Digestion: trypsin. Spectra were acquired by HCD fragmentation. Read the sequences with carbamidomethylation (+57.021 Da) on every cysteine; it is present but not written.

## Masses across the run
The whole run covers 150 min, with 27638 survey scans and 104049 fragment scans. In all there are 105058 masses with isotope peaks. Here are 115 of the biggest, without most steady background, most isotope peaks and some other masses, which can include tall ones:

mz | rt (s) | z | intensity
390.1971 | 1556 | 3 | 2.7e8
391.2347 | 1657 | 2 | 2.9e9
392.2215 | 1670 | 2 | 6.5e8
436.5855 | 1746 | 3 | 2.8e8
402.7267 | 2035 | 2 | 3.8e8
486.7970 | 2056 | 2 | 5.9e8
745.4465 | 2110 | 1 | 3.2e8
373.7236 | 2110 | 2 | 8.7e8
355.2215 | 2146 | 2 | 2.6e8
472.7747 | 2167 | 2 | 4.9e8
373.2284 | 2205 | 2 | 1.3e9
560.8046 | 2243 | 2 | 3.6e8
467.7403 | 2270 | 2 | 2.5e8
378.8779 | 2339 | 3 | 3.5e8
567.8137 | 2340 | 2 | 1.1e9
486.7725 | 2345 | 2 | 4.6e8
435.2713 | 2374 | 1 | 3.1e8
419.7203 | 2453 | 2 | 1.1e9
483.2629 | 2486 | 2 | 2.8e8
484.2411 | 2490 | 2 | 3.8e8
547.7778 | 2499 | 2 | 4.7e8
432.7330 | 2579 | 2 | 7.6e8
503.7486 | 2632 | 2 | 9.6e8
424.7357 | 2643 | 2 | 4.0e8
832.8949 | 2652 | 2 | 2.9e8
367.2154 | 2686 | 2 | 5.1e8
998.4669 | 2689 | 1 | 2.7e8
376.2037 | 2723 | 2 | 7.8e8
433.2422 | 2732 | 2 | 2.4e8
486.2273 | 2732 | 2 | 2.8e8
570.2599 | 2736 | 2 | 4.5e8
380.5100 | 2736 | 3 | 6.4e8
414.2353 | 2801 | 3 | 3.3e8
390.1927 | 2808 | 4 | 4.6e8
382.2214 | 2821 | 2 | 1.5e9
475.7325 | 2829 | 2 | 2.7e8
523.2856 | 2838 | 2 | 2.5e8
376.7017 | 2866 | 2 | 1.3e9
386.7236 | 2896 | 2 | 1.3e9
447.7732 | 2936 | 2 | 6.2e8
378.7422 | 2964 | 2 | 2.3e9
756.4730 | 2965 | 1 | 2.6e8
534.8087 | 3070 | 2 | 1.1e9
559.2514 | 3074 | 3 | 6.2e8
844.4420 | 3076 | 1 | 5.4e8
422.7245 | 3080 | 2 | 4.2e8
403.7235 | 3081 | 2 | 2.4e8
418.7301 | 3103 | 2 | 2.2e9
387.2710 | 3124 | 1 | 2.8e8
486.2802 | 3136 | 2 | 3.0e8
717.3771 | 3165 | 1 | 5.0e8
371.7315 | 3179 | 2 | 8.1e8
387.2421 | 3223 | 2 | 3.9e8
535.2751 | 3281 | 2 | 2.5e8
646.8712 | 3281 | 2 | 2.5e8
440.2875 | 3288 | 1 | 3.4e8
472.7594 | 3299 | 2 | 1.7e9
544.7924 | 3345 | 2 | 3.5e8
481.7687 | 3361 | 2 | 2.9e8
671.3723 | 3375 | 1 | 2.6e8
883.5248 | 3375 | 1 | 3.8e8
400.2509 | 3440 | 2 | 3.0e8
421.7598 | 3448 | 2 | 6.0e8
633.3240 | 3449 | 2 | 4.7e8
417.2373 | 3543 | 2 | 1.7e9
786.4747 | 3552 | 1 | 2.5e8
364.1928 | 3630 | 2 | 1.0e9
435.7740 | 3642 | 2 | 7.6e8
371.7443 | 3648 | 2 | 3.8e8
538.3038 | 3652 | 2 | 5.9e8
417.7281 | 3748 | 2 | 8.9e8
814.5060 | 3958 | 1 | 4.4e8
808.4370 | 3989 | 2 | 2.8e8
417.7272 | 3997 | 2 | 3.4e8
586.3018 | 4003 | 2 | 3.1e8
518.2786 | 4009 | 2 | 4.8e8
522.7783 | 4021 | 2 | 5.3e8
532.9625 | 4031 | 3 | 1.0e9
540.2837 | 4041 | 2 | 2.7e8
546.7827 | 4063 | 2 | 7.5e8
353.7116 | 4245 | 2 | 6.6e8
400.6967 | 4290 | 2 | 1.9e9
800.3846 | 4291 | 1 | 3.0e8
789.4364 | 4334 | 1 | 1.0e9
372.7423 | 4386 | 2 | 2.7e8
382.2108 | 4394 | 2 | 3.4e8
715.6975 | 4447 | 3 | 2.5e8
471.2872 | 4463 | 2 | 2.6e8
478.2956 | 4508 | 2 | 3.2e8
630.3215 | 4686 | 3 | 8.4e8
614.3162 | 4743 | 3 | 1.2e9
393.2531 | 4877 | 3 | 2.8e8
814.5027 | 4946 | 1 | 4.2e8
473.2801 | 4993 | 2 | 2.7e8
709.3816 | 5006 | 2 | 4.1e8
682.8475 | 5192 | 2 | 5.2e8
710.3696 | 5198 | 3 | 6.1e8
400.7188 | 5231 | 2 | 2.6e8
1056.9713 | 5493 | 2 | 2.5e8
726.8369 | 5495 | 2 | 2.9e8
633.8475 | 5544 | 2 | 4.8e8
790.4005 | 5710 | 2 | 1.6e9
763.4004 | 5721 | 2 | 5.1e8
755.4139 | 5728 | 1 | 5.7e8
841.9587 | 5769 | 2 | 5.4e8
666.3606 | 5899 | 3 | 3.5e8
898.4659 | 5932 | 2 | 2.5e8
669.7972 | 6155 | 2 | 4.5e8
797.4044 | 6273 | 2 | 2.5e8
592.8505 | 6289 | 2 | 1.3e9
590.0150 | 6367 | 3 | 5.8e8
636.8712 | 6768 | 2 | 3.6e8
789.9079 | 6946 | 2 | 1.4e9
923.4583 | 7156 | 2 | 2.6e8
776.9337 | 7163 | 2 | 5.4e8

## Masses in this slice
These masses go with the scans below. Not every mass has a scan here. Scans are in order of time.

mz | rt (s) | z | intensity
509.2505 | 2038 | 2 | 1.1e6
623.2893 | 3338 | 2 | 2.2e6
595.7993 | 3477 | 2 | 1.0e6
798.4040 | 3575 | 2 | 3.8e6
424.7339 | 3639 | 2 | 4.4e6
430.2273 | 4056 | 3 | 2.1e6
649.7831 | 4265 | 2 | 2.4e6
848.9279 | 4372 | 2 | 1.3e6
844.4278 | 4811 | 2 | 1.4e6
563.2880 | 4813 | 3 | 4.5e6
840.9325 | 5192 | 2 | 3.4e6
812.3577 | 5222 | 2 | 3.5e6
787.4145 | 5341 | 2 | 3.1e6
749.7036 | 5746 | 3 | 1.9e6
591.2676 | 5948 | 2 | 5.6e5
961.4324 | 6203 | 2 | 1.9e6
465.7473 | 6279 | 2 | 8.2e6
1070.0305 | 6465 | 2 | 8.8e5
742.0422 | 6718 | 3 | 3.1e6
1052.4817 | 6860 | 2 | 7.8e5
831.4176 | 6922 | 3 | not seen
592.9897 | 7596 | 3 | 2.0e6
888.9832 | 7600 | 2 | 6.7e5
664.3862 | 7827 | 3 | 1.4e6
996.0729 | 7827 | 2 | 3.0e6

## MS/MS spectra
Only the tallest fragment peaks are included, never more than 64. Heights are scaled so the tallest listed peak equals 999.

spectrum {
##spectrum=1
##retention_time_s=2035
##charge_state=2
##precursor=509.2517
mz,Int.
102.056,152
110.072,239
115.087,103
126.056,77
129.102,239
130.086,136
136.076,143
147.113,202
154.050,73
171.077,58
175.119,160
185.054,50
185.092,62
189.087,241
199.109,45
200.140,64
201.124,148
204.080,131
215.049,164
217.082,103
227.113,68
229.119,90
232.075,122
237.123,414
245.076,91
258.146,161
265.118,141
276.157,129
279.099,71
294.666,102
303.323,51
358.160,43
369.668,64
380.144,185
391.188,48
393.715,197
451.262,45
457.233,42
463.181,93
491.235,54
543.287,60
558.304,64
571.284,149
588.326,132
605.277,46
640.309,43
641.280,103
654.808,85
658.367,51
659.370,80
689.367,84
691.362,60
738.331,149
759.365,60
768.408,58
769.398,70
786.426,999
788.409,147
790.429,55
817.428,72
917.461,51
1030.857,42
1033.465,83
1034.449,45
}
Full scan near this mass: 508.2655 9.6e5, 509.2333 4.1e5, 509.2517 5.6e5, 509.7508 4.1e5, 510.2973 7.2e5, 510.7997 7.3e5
Best match: ACPTHYLR, 99%
Peaks accounted for:
m/z 110.072: immonium H
m/z 136.076: immonium Y
m/z 175.119: y1+
m/z 204.080: a2+
m/z 232.075: b2+
m/z 294.666: y4++
m/z 393.715: y6++
m/z 451.262: y3+
m/z 588.326: y4+
m/z 689.367: y5+
m/z 768.408: y6-H2O+
m/z 769.398: y6-NH3+
m/z 786.426: y6+

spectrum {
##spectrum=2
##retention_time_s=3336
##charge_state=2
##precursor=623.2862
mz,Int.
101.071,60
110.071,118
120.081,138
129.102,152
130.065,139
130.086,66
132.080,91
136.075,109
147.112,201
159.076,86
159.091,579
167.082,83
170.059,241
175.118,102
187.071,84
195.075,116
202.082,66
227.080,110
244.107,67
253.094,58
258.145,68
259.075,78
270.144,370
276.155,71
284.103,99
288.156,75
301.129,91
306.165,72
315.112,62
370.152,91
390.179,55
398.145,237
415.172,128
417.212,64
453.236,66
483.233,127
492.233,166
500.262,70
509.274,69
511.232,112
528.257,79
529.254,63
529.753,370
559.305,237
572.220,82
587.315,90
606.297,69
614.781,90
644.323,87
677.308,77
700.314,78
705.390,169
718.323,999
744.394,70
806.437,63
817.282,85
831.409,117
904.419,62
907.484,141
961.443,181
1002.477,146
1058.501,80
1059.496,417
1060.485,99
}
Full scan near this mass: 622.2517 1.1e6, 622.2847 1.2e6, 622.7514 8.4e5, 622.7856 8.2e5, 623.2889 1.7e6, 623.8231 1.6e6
Best match: WGGNIPESEEK, 90%
Peaks accounted for:
m/z 129.102: y1-H2O+
m/z 130.086: y1-NH3+
m/z 147.112: y1+
m/z 159.091: immonium W
m/z 244.107: b2+
m/z 258.145: y2-H2O+
m/z 276.155: y2+
m/z 301.129: b3+
m/z 398.145: b4-NH3+
m/z 415.172: b4+
m/z 492.233: y4+
m/z 500.262: a5+
m/z 511.232: b5-NH3+
m/z 528.257: b5+
m/z 572.220: internal PESEE
m/z 614.781: precursor-NH3++
m/z 700.314: y6-H2O+
m/z 718.323: y6+
m/z 831.409: y7+
m/z 1002.477: y9+
m/z 1059.496: y10+
Probably co-isolated: NPQTTPVNFTK/2 at m/z 623.83, with y4+ 509.274, y6+ 705.390, y7+ 806.437, y8+ 907.484

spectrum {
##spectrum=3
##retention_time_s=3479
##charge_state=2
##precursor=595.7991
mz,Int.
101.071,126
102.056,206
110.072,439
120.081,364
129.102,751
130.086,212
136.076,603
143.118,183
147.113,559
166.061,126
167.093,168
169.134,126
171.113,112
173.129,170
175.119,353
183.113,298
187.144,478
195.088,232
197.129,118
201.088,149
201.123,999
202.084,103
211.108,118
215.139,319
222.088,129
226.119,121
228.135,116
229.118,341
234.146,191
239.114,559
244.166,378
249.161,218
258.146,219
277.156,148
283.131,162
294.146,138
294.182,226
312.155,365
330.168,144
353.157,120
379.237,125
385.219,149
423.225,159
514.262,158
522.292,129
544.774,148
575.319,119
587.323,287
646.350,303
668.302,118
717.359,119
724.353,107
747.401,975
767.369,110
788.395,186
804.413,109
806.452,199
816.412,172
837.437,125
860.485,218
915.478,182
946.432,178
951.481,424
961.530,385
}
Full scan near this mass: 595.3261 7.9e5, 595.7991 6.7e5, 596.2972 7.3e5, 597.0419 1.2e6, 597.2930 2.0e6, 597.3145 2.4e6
Best match: THNLSDVFEK picked at isotope +1, 99%
Peaks accounted for:
m/z 102.056: immonium E
m/z 110.072: immonium H
m/z 120.081: immonium F
m/z 129.102: y1-H2O+
m/z 130.086: y1-NH3+
m/z 147.113: y1+
m/z 239.114: b2+
m/z 258.146: y2-H2O+
m/z 353.157: b3+
m/z 423.225: y3+
m/z 522.292: y4+
m/z 544.774: y9++
m/z 668.302: b6+
m/z 724.353: y6+
m/z 767.369: b7+
m/z 837.437: y7+
m/z 951.481: y8+

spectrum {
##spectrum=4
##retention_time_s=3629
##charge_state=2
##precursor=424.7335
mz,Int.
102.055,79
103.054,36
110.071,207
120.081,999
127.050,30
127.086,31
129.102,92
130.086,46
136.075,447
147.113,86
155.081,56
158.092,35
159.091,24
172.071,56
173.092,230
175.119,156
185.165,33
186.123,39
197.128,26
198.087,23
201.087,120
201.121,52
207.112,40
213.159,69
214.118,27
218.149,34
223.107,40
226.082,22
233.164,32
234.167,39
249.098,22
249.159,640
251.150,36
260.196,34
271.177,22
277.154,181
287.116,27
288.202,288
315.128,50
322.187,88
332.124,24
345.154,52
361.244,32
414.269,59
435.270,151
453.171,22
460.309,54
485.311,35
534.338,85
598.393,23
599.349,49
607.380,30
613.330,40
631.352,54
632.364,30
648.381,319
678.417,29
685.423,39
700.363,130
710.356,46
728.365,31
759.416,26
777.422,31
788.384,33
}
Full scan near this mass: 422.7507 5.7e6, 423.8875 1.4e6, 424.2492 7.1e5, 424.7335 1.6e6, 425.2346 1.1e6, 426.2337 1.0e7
Best match: AENVLFR, 99%
Peaks accounted for:
m/z 102.055: immonium E
m/z 120.081: immonium F
m/z 158.092: y1-NH3+
m/z 173.092: a2+
m/z 175.119: y1+
m/z 201.087: b2+
m/z 315.128: b3+
m/z 322.187: y2+
m/z 435.270: y3+
m/z 534.338: y4+
m/z 631.352: y5-NH3+
m/z 648.381: y5+
m/z 759.416: y6-H2O+
m/z 777.422: y6+

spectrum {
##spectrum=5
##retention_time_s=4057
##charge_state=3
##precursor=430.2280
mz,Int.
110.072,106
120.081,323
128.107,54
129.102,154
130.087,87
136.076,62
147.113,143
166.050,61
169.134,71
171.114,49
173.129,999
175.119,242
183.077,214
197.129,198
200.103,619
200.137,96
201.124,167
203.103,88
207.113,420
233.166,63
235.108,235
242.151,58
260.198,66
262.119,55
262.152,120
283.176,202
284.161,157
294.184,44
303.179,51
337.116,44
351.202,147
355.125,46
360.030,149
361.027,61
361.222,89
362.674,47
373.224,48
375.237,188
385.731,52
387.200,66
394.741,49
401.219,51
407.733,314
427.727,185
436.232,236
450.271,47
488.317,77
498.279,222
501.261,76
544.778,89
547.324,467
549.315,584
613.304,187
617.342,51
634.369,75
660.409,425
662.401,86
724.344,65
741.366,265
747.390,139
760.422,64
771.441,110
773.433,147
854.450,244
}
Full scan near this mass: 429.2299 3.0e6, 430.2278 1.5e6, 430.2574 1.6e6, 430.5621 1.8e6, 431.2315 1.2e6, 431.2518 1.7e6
Best match: SLSFLQDHSVR, 99%
Peaks accounted for:
m/z 110.072: immonium H
m/z 120.081: immonium F
m/z 173.129: a2+
m/z 175.119: y1+
m/z 201.124: b2+
m/z 361.222: y3+
m/z 362.674: y6-NH3++
m/z 401.219: y10+++
m/z 427.727: y7++
m/z 498.279: y4+
m/z 501.261: y8++
m/z 544.778: y9++
m/z 613.304: y5+
m/z 724.344: y6-NH3+
m/z 741.366: y6+
m/z 854.450: y7+

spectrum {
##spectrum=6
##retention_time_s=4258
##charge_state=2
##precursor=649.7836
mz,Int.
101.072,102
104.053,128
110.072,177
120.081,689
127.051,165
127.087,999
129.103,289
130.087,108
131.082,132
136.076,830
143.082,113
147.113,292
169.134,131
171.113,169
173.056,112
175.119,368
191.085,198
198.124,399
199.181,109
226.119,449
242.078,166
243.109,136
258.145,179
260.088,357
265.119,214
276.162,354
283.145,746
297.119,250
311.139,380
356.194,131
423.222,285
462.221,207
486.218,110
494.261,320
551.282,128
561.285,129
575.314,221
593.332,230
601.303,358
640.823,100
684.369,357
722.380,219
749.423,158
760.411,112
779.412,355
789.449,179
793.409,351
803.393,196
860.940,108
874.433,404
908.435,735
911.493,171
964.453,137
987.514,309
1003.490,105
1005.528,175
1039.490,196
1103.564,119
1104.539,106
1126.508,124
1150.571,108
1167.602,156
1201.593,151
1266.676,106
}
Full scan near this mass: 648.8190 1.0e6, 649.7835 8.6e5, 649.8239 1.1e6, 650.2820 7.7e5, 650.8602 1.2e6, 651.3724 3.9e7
Best match: GDSMDAEVAFEK, 99%
Peaks accounted for:
m/z 104.053: immonium M
m/z 120.081: immonium F
m/z 129.103: y1-H2O+
m/z 130.087: y1-NH3+
m/z 147.113: y1+
m/z 173.056: b2+
m/z 242.078: b3-H2O+
m/z 258.145: y2-H2O+
m/z 260.088: b3+
m/z 423.222: y3+
m/z 494.261: y4+
m/z 575.314: y5-H2O+
m/z 593.332: y5+
m/z 722.380: y6+
m/z 793.409: y7+
m/z 908.435: y8+
m/z 1039.490: y9+
m/z 1126.508: y10+

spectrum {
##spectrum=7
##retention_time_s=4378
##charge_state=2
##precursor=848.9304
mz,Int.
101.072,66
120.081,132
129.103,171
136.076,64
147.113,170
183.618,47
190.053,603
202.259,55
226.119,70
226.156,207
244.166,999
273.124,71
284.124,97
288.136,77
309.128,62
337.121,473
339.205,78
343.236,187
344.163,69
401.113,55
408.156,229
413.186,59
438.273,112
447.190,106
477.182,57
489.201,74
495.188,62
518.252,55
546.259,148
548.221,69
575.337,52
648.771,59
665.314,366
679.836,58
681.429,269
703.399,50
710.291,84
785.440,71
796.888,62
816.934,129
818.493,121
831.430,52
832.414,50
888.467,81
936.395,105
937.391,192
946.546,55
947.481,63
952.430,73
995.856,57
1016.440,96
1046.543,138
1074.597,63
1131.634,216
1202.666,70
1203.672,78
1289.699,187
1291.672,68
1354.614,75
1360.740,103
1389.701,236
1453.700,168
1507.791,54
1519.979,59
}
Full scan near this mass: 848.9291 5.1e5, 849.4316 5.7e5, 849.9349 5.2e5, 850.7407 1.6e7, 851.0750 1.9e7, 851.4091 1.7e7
Best match: [Acetyl]-M[Oxidation]FASAGQQHPQIVPK, 99%
Peaks accounted for:
m/z 101.072: immonium Q
m/z 120.081: immonium F
m/z 129.103: y1-H2O+
m/z 147.113: y1+
m/z 190.053: b1+
m/z 226.119: internal PQ
m/z 226.156: y2-H2O+
m/z 244.166: y2+
m/z 273.124: b2-CH4SO+
m/z 309.128: a2+
m/z 337.121: b2+
m/z 339.205: internal PQI
m/z 343.236: y3+
m/z 344.163: b3-CH4SO+
m/z 408.156: b3+
m/z 438.273: internal PQIV
m/z 477.182: b4-H2O+
m/z 495.188: b4+
m/z 548.221: b5-H2O+
m/z 681.429: y6+
m/z 816.934: precursor-CH4SO++
m/z 818.493: y7+
m/z 946.546: y8+
m/z 952.430: b9-CH4SO+
m/z 1016.440: b9+
m/z 1074.597: y9+
m/z 1131.634: y10+
m/z 1202.666: y11+
m/z 1203.672: y11+ isotope
m/z 1289.699: y12+
m/z 1354.614: b12+
m/z 1360.740: y13+
m/z 1453.700: b13+
m/z 1507.791: y14+

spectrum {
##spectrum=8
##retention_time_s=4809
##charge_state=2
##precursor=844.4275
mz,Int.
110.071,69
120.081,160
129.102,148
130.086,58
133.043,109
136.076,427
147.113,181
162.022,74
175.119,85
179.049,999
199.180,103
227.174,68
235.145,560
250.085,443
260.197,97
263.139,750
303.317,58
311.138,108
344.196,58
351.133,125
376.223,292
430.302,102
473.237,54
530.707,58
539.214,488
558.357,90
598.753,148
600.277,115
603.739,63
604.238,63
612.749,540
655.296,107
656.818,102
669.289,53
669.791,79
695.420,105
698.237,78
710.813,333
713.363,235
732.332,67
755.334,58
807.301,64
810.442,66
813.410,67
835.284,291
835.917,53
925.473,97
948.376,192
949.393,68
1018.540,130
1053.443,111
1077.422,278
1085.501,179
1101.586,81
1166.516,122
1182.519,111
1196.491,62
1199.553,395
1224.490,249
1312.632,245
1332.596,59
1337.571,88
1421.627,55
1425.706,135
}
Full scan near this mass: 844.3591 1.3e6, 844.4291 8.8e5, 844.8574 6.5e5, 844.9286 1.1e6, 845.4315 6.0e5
Best match: YVLLNCDDHQGLLK, 99%
Peaks accounted for:
m/z 110.071: immonium H
m/z 129.102: y1-H2O+
m/z 130.086: y1-NH3+
m/z 133.043: immonium C(cam)
m/z 136.076: immonium Y
m/z 147.113: y1+
m/z 199.180: internal LL-CO
m/z 227.174: internal LL
m/z 235.145: a2+
m/z 260.197: y2+
m/z 263.139: b2+
m/z 376.223: b3+
m/z 430.302: y4+
m/z 558.357: y5+
m/z 600.277: y10++
m/z 656.818: y11++
m/z 695.420: y6+
m/z 713.363: y12++
m/z 810.442: y7+
m/z 835.917: precursor-NH3++
m/z 925.473: y8+
m/z 1085.501: y9+
m/z 1182.519: y10-NH3+
m/z 1199.553: y10+
m/z 1312.632: y11+
m/z 1425.706: y12+

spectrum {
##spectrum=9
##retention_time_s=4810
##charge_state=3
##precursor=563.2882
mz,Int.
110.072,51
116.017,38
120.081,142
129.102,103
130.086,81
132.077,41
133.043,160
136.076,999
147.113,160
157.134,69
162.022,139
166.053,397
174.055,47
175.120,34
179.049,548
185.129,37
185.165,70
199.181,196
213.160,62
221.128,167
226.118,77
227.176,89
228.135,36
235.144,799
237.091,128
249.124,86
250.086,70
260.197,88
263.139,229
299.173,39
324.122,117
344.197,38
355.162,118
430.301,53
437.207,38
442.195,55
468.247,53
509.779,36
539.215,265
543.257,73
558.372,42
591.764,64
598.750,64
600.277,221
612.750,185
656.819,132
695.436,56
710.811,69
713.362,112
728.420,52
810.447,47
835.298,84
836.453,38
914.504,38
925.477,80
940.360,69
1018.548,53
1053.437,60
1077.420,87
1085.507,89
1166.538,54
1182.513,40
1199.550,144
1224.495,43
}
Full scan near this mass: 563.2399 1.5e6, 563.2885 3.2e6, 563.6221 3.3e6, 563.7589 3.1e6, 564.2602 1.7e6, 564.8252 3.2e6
Same neutral mass as scan 8, in a different charge state and at about the same time. Shared peaks include that scan's y4+, y7+, y8+, y9+, y10+, y10++, y11++ and y12++.
Best match: YVLLNCDDHQGLLK, 99%
Peaks accounted for:
m/z 110.072: immonium H
m/z 129.102: y1-H2O+
m/z 130.086: y1-NH3+
m/z 133.043: immonium C(cam)
m/z 136.076: immonium Y
m/z 147.113: y1+
m/z 185.165: internal VL-CO
m/z 199.181: internal LL-CO
m/z 213.160: internal VL
m/z 227.176: internal LL
m/z 228.135: internal LN
m/z 235.144: a2+
m/z 260.197: y2+
m/z 263.139: b2+
m/z 299.173: internal QGL
m/z 430.301: y4+
m/z 543.257: y9++
m/z 591.764: y10-NH3++
m/z 600.277: y10++
m/z 656.819: y11++
m/z 713.362: y12++
m/z 810.447: y7+
m/z 925.477: y8+
m/z 1085.507: y9+
m/z 1182.513: y10-NH3+
m/z 1199.550: y10+

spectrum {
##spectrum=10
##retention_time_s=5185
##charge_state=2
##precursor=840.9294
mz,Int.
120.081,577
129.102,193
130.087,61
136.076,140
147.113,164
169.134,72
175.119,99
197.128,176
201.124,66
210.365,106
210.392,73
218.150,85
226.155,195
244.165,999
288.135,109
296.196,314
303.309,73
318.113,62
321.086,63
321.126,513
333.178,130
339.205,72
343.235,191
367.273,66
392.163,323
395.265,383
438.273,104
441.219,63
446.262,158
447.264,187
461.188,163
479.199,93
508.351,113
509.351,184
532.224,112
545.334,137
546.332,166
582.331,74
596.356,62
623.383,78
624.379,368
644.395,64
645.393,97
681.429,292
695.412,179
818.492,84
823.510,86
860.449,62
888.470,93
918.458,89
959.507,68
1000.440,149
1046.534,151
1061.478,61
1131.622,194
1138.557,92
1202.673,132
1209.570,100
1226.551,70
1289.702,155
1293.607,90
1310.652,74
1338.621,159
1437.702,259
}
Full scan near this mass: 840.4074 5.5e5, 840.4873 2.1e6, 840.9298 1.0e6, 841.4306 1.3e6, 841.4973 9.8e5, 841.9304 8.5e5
Against scan 7, this peptide measures about 16.00 Da lighter. Shared peaks include scan 7's y1+, y2+, y3+, y6+, y7+, y10+, y11+ and y12+. Moved by the same mass: that scan's b2+ to 321.126, b3+ to 392.163, b9+ to 1000.440, b12+ to 1338.621, b13+ to 1437.702.
Best match: [Acetyl]-MFASAGQQHPQIVPK, 99%
Peaks accounted for:
m/z 120.081: immonium F
m/z 129.102: y1-H2O+
m/z 130.087: y1-NH3+
m/z 147.113: y1+
m/z 169.134: internal VP-CO
m/z 197.128: internal VP
m/z 226.155: y2-H2O+
m/z 244.165: y2+
m/z 321.126: b2+
m/z 339.205: internal PQI
m/z 343.235: y3+
m/z 392.163: b3+
m/z 438.273: internal PQIV
m/z 461.188: b4-H2O+
m/z 479.199: b4+
m/z 532.224: b5-H2O+
m/z 681.429: y6+
m/z 818.492: y7+
m/z 1000.440: b9+
m/z 1131.622: y10+
m/z 1202.673: y11+
m/z 1289.702: y12+
m/z 1338.621: b12+
m/z 1437.702: b13+

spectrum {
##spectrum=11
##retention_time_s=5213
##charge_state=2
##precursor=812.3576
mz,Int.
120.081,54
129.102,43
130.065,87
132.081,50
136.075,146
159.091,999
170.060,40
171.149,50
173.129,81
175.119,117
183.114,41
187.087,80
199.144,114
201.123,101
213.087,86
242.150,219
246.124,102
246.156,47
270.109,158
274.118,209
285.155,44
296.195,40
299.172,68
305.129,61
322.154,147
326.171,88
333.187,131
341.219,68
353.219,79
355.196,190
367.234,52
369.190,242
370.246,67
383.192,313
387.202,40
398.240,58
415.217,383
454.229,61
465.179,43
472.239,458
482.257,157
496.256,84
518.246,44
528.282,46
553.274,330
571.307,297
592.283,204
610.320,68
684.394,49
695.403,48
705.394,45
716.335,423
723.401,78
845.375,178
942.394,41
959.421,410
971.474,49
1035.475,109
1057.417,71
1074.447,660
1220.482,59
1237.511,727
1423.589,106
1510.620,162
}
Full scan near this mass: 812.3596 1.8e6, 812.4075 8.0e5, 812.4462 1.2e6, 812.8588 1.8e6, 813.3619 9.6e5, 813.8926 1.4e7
Best match: ISWYDNEYGYSAR, 99%
Peaks accounted for:
m/z 136.075: immonium Y
m/z 159.091: immonium W
m/z 173.129: a2+
m/z 175.119: y1+
m/z 183.114: b2-H2O+
m/z 201.123: b2+
m/z 246.124: internal SW-CO
m/z 246.156: y2+
m/z 274.118: internal SW
m/z 333.187: y3+
m/z 369.190: b3-H2O+
m/z 387.202: b3+
m/z 465.179: internal WYD
m/z 553.274: y5+
m/z 716.335: y6+
m/z 845.375: y7+
m/z 942.394: y8-NH3+
m/z 959.421: y8+
m/z 1057.417: y9-NH3+
m/z 1074.447: y9+
m/z 1220.482: y10-NH3+
m/z 1237.511: y10+
m/z 1423.589: y11+
m/z 1510.620: y12+

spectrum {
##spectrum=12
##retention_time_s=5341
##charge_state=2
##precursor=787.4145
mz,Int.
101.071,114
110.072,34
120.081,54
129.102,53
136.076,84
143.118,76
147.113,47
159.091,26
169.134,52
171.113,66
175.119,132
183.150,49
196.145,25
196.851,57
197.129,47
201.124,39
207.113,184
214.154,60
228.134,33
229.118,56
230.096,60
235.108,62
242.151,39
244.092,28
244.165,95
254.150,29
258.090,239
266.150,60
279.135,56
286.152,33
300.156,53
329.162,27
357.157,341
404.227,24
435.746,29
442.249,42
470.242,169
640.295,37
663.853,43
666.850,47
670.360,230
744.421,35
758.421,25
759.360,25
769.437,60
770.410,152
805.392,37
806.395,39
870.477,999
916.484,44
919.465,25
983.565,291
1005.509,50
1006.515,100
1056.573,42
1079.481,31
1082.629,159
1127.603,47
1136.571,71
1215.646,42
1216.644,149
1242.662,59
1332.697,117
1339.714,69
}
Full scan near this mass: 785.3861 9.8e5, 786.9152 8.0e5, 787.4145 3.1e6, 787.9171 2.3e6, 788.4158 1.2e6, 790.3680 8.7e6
Best match: YAPCVLPQLQAASR, 99%
Peaks accounted for:
m/z 101.071: immonium Q
m/z 136.076: immonium Y
m/z 175.119: y1+
m/z 207.113: a2+
m/z 214.154: internal QL-CO
m/z 230.096: internal PC-CO
m/z 235.108: b2+
m/z 242.151: internal QL
m/z 258.090: internal PC
m/z 357.157: internal PCV
m/z 404.227: y4+
m/z 435.746: y8++
m/z 470.242: internal PCVL
m/z 670.360: y12++
m/z 870.477: y8+
m/z 983.565: y9+
m/z 1082.629: y10+
m/z 1242.662: y11+
m/z 1339.714: y12+

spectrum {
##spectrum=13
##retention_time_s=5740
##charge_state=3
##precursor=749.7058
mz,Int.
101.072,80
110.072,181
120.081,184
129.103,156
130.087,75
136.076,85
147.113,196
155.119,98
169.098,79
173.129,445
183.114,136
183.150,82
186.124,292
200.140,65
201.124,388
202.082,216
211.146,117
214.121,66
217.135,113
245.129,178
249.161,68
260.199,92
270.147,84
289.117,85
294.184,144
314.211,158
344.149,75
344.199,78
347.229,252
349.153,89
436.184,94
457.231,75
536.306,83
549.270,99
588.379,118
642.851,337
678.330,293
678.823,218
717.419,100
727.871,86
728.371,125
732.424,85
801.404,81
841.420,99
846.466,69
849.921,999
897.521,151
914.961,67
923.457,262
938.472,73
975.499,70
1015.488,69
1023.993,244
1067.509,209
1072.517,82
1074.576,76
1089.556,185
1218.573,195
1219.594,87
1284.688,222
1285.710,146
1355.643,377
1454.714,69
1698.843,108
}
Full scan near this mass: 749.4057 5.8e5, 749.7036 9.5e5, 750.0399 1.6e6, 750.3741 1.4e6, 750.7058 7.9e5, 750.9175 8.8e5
Best match: LSSNFPFVHENEEELQSLK, 99%
Peaks accounted for:
m/z 101.072: immonium Q
m/z 110.072: immonium H
m/z 120.081: immonium F
m/z 129.103: y1-H2O+
m/z 130.087: y1-NH3+
m/z 147.113: y1+
m/z 173.129: a2+
m/z 183.114: b2-H2O+
m/z 201.124: b2+
m/z 202.082: internal SN
m/z 217.135: internal FP-CO
m/z 245.129: internal FP
m/z 260.199: y2+
m/z 270.147: b3-H2O+
m/z 289.117: internal SSN
m/z 344.199: internal PFV
m/z 347.229: y3+
m/z 349.153: internal SNF
m/z 436.184: internal SSNF
m/z 549.270: b5+
m/z 588.379: y5+
m/z 678.330: y11++
m/z 717.419: y6+
m/z 727.871: y12++
m/z 728.371: y12++ isotope
m/z 801.404: y13++
m/z 841.420: y14-NH3++
m/z 846.466: y7+
m/z 849.921: y14++
m/z 923.457: y15++
m/z 975.499: y8+
m/z 1015.488: y17-NH3++
m/z 1023.993: y17++
m/z 1067.509: y18++
m/z 1072.517: y9-NH3+
m/z 1089.556: y9+
m/z 1218.573: y10+
m/z 1355.643: y11+
m/z 1454.714: y12+
m/z 1698.843: y14+

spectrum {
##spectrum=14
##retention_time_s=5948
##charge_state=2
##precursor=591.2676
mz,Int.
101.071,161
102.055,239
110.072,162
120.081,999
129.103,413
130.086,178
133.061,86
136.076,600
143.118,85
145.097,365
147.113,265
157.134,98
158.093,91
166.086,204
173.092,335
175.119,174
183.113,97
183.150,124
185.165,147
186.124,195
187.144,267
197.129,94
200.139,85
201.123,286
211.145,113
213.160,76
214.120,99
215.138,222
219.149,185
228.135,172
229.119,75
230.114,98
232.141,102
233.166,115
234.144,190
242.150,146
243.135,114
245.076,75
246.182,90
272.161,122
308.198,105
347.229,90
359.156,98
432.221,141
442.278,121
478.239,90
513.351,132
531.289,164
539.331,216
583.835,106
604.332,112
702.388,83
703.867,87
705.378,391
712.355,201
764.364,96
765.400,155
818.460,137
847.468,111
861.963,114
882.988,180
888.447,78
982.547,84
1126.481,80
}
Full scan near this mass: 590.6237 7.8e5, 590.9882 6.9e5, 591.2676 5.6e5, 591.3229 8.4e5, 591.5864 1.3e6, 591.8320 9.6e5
Best match: no confident match

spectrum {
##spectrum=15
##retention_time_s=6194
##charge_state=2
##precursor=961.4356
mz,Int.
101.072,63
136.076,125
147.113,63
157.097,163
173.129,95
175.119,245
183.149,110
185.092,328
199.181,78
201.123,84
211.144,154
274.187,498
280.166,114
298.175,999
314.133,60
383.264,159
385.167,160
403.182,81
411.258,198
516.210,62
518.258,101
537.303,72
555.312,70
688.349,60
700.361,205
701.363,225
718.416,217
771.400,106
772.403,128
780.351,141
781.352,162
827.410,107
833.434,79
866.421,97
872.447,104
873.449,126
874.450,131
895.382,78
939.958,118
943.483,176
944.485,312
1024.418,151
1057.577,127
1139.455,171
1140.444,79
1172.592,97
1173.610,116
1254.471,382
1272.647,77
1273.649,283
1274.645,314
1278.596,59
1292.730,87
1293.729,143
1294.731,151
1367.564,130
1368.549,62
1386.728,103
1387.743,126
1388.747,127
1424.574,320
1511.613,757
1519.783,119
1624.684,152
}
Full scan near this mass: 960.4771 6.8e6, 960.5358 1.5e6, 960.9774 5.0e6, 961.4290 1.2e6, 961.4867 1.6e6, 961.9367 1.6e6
Best match: SPLISGIDDEDFDEDVR, 99%
Peaks accounted for:
m/z 157.097: a2+
m/z 173.129: internal IS-CO
m/z 175.119: y1+
m/z 183.149: internal PL-CO
m/z 185.092: b2+
m/z 201.123: internal IS
m/z 211.144: internal PL
m/z 274.187: y2+
m/z 280.166: b3-H2O+
m/z 298.175: b3+
m/z 383.264: a4+
m/z 411.258: b4+
m/z 518.258: y4+
m/z 537.303: b6-H2O+
m/z 555.312: b6+
m/z 780.351: y6+
m/z 895.382: y7+
m/z 1024.418: y8+
m/z 1139.455: y9+
m/z 1254.471: y10+
m/z 1367.564: y11+
m/z 1424.574: y12+
m/z 1511.613: y13+
m/z 1624.684: y14+

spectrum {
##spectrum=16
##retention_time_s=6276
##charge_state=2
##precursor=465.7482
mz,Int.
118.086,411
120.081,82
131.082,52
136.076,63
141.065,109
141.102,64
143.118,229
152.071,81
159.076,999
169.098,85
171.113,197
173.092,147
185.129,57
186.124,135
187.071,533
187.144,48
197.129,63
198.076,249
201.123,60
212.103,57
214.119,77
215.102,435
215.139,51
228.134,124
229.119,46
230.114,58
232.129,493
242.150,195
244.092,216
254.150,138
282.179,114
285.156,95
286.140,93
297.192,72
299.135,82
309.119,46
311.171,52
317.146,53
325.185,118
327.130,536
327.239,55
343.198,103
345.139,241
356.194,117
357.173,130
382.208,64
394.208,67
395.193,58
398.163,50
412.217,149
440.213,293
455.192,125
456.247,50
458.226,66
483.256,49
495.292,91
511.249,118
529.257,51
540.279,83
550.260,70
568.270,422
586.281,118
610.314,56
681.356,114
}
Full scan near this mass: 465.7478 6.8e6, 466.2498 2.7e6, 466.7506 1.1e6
Best match: DAGTIAGLNV, 99%
Peaks accounted for:
m/z 118.086: y1+
m/z 143.118: internal GL-CO
m/z 159.076: a2+
m/z 171.113: internal GL
m/z 185.129: internal IA
m/z 187.071: b2+
m/z 187.144: internal TI-CO
m/z 197.129: internal TI-H2O
m/z 212.103: internal AGT-H2O
m/z 214.119: y2-H2O+
m/z 215.102: y2-NH3+
m/z 215.139: internal TI
m/z 228.134: internal LN
m/z 230.114: internal AGT
m/z 232.129: y2+
m/z 242.150: internal IAG
m/z 244.092: b3+
m/z 285.156: internal GLN
m/z 317.146: a4+
m/z 327.130: b4-H2O+
m/z 343.198: internal AGTI
m/z 345.139: b4+
m/z 356.194: internal AGLN
m/z 440.213: b5-H2O+
m/z 456.247: y5-NH3+
m/z 458.226: b5+
m/z 511.249: b6-H2O+
m/z 529.257: b6+
m/z 568.270: b7-H2O+
m/z 586.281: b7+
m/z 681.356: b8-H2O+

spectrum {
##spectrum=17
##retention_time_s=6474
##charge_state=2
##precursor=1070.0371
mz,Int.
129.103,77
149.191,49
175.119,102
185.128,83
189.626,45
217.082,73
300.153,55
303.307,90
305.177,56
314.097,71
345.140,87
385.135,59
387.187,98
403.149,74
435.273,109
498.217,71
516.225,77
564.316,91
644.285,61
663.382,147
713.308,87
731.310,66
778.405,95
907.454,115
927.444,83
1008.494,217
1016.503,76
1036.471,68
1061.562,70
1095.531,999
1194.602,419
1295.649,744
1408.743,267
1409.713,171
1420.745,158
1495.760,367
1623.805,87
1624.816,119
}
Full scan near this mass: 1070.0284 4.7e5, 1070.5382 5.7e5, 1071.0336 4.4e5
Best match: LADSEQSLTVSTEDVEFLR, 90%
Peaks accounted for:
m/z 175.119: y1+
m/z 185.128: b2+
m/z 217.082: internal SE
m/z 300.153: b3+
m/z 345.140: internal SEQ
m/z 387.187: b4+
m/z 435.273: y3+
m/z 498.217: b5-H2O+
m/z 516.225: b5+
m/z 564.316: y4+
m/z 644.285: b6+
m/z 663.382: y5+
m/z 713.308: b7-H2O+
m/z 731.310: b7+
m/z 778.405: y6+
m/z 907.454: y7+
m/z 927.444: b9-H2O+
m/z 1008.494: y8+
m/z 1095.531: y9+
m/z 1194.602: y10+
m/z 1295.649: y11+
m/z 1408.743: y12+
m/z 1495.760: y13+
m/z 1623.805: y14+
m/z 1624.816: y14+ isotope

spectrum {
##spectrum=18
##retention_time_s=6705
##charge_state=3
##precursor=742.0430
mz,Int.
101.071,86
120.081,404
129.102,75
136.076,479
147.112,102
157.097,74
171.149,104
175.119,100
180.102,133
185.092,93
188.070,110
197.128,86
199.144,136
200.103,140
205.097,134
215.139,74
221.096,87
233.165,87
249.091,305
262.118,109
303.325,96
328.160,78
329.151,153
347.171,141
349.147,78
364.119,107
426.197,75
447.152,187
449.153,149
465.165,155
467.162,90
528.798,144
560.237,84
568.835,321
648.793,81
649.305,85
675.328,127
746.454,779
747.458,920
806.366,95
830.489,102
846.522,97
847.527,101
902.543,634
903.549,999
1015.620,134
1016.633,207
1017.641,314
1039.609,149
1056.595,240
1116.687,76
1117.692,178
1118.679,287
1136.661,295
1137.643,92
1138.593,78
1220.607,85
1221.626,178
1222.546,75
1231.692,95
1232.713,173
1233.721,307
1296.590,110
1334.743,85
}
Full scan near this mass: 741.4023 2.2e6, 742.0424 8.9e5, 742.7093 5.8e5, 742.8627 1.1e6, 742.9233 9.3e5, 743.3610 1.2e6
Best match: FSLNTEYQANPETELINLK, 60%
Peaks accounted for:
m/z 101.071: immonium Q
m/z 120.081: immonium F
m/z 129.102: y1-H2O+
m/z 136.076: immonium Y
m/z 147.112: y1+
m/z 528.798: y9++
m/z 830.489: y7+
m/z 1056.595: y9+

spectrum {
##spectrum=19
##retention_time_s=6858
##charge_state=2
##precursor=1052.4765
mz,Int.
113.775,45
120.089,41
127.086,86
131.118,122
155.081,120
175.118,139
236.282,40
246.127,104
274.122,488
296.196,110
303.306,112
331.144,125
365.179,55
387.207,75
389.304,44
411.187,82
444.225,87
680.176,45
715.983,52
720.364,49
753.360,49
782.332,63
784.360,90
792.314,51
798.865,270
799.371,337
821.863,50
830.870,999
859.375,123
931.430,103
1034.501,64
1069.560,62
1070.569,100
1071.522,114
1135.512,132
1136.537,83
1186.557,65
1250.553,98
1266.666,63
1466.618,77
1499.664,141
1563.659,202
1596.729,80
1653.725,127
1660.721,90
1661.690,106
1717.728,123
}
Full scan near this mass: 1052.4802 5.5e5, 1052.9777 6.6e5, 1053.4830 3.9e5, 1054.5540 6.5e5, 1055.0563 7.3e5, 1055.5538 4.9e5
Best match: ICLGPPTDDGFFYEM[Oxidation]AVR, 99%
Peaks accounted for:
m/z 127.086: internal GP-CO
m/z 155.081: internal GP
m/z 175.118: y1+
m/z 246.127: a2+
m/z 274.122: b2+
m/z 331.144: internal CLG
m/z 387.207: b3+
m/z 411.187: internal PPTD
m/z 444.225: b4+
m/z 720.364: y6-CH4SO+
m/z 782.332: y13++
m/z 784.360: y6+
m/z 798.865: y14-CH4SO++
m/z 799.371: y14-CH4SO++ isotope
m/z 821.863: y14-H2O++
m/z 830.870: y14++
m/z 859.375: y15++
m/z 931.430: y7+
m/z 1071.522: y9-CH4SO+
m/z 1135.512: y9+
m/z 1250.553: y10+
m/z 1466.618: y12+
m/z 1499.664: y13-CH4SO+
m/z 1563.659: y13+
m/z 1596.729: y14-CH4SO+
m/z 1660.721: y14+
m/z 1717.728: y15+

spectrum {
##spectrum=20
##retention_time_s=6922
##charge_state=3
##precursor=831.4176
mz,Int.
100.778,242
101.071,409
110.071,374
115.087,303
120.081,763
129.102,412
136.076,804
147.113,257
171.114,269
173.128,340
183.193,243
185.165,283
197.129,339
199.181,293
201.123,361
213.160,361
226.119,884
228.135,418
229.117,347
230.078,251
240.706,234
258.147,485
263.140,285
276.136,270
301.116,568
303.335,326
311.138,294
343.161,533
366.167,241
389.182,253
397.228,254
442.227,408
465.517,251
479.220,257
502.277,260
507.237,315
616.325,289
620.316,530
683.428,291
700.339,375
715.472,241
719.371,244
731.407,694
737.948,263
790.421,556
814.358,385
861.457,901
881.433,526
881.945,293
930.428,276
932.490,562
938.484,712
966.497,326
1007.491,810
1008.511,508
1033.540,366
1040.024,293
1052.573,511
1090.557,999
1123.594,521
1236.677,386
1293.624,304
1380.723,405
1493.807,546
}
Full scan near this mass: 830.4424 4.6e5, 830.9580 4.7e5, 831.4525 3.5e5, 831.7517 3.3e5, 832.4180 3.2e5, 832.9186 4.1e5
Best match: no peptide assigned

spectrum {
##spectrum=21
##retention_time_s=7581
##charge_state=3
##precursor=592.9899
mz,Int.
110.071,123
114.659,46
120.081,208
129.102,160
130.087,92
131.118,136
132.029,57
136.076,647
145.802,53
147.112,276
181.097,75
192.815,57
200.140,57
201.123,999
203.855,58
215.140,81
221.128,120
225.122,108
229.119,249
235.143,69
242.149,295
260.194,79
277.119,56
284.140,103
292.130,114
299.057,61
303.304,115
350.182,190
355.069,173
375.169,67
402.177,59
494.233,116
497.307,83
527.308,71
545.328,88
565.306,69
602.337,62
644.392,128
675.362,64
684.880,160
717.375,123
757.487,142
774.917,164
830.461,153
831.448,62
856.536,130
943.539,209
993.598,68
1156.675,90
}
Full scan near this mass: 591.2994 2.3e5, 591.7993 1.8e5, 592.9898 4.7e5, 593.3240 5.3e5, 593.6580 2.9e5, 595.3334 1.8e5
Best match: DLYQTYHVLVGDLIK, 99%
Peaks accounted for:
m/z 110.071: immonium H
m/z 129.102: y1-H2O+
m/z 130.087: y1-NH3+
m/z 136.076: immonium Y
m/z 147.112: y1+
m/z 201.123: a2+
m/z 229.119: b2+
m/z 260.194: y2+
m/z 292.130: internal YQ
m/z 402.177: internal TYH
m/z 497.307: y9++
m/z 527.308: y5-H2O+
m/z 545.328: y5+
m/z 644.392: y6+
m/z 684.880: y12-NH3++
m/z 757.487: y7+
m/z 774.917: y13++
m/z 831.448: y14++
m/z 856.536: y8+
m/z 993.598: y9+
m/z 1156.675: y10+

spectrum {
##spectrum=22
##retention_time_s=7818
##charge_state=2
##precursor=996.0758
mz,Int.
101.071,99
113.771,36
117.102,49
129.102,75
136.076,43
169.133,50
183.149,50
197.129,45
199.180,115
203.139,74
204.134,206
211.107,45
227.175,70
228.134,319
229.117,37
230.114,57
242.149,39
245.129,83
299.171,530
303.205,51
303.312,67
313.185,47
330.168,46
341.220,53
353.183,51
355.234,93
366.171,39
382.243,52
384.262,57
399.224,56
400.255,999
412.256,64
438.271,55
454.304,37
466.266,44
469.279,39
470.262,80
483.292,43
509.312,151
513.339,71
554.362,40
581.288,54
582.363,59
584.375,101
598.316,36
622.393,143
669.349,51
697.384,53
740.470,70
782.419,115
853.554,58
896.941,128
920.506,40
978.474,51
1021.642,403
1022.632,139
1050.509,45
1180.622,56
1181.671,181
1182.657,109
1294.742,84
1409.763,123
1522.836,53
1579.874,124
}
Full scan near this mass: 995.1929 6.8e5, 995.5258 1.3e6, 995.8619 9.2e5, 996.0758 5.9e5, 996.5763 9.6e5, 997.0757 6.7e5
Best match: VQALGLDLCPALGVAIPVGK, 99%
Peaks accounted for:
m/z 101.071: immonium Q
m/z 129.102: y1-H2O+
m/z 169.133: internal PV-CO
m/z 197.129: internal PV
m/z 204.134: y2+
m/z 211.107: b2-NH3+
m/z 228.134: b2+
m/z 229.117: internal LD
m/z 242.149: internal ALG
m/z 299.171: b3+
m/z 303.205: y3+
m/z 313.185: internal QAL
m/z 341.220: internal ALGV
m/z 355.234: internal ALGL
m/z 382.243: y4-H2O+
m/z 384.262: a4+
m/z 399.224: internal LGLD
m/z 400.255: y4+
m/z 412.256: b4+
m/z 438.271: internal PALGV
m/z 469.279: b5+
m/z 509.312: internal PALGVA
m/z 513.339: y5+
m/z 554.362: a6+
m/z 582.363: b6+
m/z 584.375: y6+
m/z 697.384: b7+
m/z 740.470: y8+
m/z 853.554: y9+
m/z 1021.642: y11+
m/z 1050.509: b10-NH3+
m/z 1181.671: y12+
m/z 1294.742: y13+
m/z 1409.763: y14+
m/z 1579.874: y16+

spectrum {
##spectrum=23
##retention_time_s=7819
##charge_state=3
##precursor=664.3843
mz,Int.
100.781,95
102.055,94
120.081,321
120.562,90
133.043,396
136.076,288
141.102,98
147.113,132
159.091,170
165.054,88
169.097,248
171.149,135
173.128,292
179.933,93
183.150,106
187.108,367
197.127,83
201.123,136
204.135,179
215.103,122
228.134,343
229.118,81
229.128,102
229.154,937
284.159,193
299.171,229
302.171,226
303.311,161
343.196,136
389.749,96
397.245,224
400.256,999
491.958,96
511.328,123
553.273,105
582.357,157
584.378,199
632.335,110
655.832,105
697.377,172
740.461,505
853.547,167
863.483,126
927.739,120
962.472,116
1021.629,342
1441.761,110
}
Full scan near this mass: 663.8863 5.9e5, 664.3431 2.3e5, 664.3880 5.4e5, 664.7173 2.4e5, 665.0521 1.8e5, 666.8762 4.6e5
The same neutral mass as scan 22, at another charge and at about the same time. Shared peaks include that scan's b6+, b7+, y2+, y4+, y6+, y8+, y9+ and y11+.
Best match: VQALGLDLCPALGVAIPVGK, 99%
Peaks accounted for:
m/z 133.043: immonium C(cam)
m/z 147.113: y1+
m/z 187.108: y2-NH3+
m/z 204.135: y2+
m/z 228.134: b2+
m/z 299.171: b3+
m/z 400.256: y4+
m/z 511.328: y11++
m/z 582.357: b6+
m/z 584.378: y6+
m/z 697.377: b7+
m/z 740.461: y8+
m/z 853.547: y9+
m/z 1021.629: y11+

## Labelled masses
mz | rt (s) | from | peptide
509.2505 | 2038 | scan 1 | ACPTHYLR
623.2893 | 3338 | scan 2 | WGGNIPESEEK
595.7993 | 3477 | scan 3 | THNLSDVFEK picked at isotope +1
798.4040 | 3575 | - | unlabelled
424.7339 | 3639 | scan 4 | AENVLFR
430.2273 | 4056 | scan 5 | SLSFLQDHSVR
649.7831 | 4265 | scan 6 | GDSMDAEVAFEK
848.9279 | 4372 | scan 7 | [Acetyl]-M[Oxidation]FASAGQQHPQIVPK
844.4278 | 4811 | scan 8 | YVLLNCDDHQGLLK
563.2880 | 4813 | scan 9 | YVLLNCDDHQGLLK
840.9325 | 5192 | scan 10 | [Acetyl]-MFASAGQQHPQIVPK
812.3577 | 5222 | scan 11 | ISWYDNEYGYSAR
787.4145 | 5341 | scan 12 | YAPCVLPQLQAASR
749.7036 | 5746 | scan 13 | LSSNFPFVHENEEELQSLK
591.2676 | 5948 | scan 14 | unlabelled
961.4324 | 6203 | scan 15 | SPLISGIDDEDFDEDVR
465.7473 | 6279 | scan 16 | DAGTIAGLNV
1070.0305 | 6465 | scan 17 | LADSEQSLTVSTEDVEFLR
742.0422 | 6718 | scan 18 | FSLNTEYQANPETELINLK (uncertain)
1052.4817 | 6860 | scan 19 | ICLGPPTDDGFFYEM[Oxidation]AVR
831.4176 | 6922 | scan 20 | unlabelled
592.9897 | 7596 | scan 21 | DLYQTYHVLVGDLIK
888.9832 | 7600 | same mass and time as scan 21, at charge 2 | DLYQTYHVLVGDLIK
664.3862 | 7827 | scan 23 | VQALGLDLCPALGVAIPVGK
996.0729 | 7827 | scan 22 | VQALGLDLCPALGVAIPVGK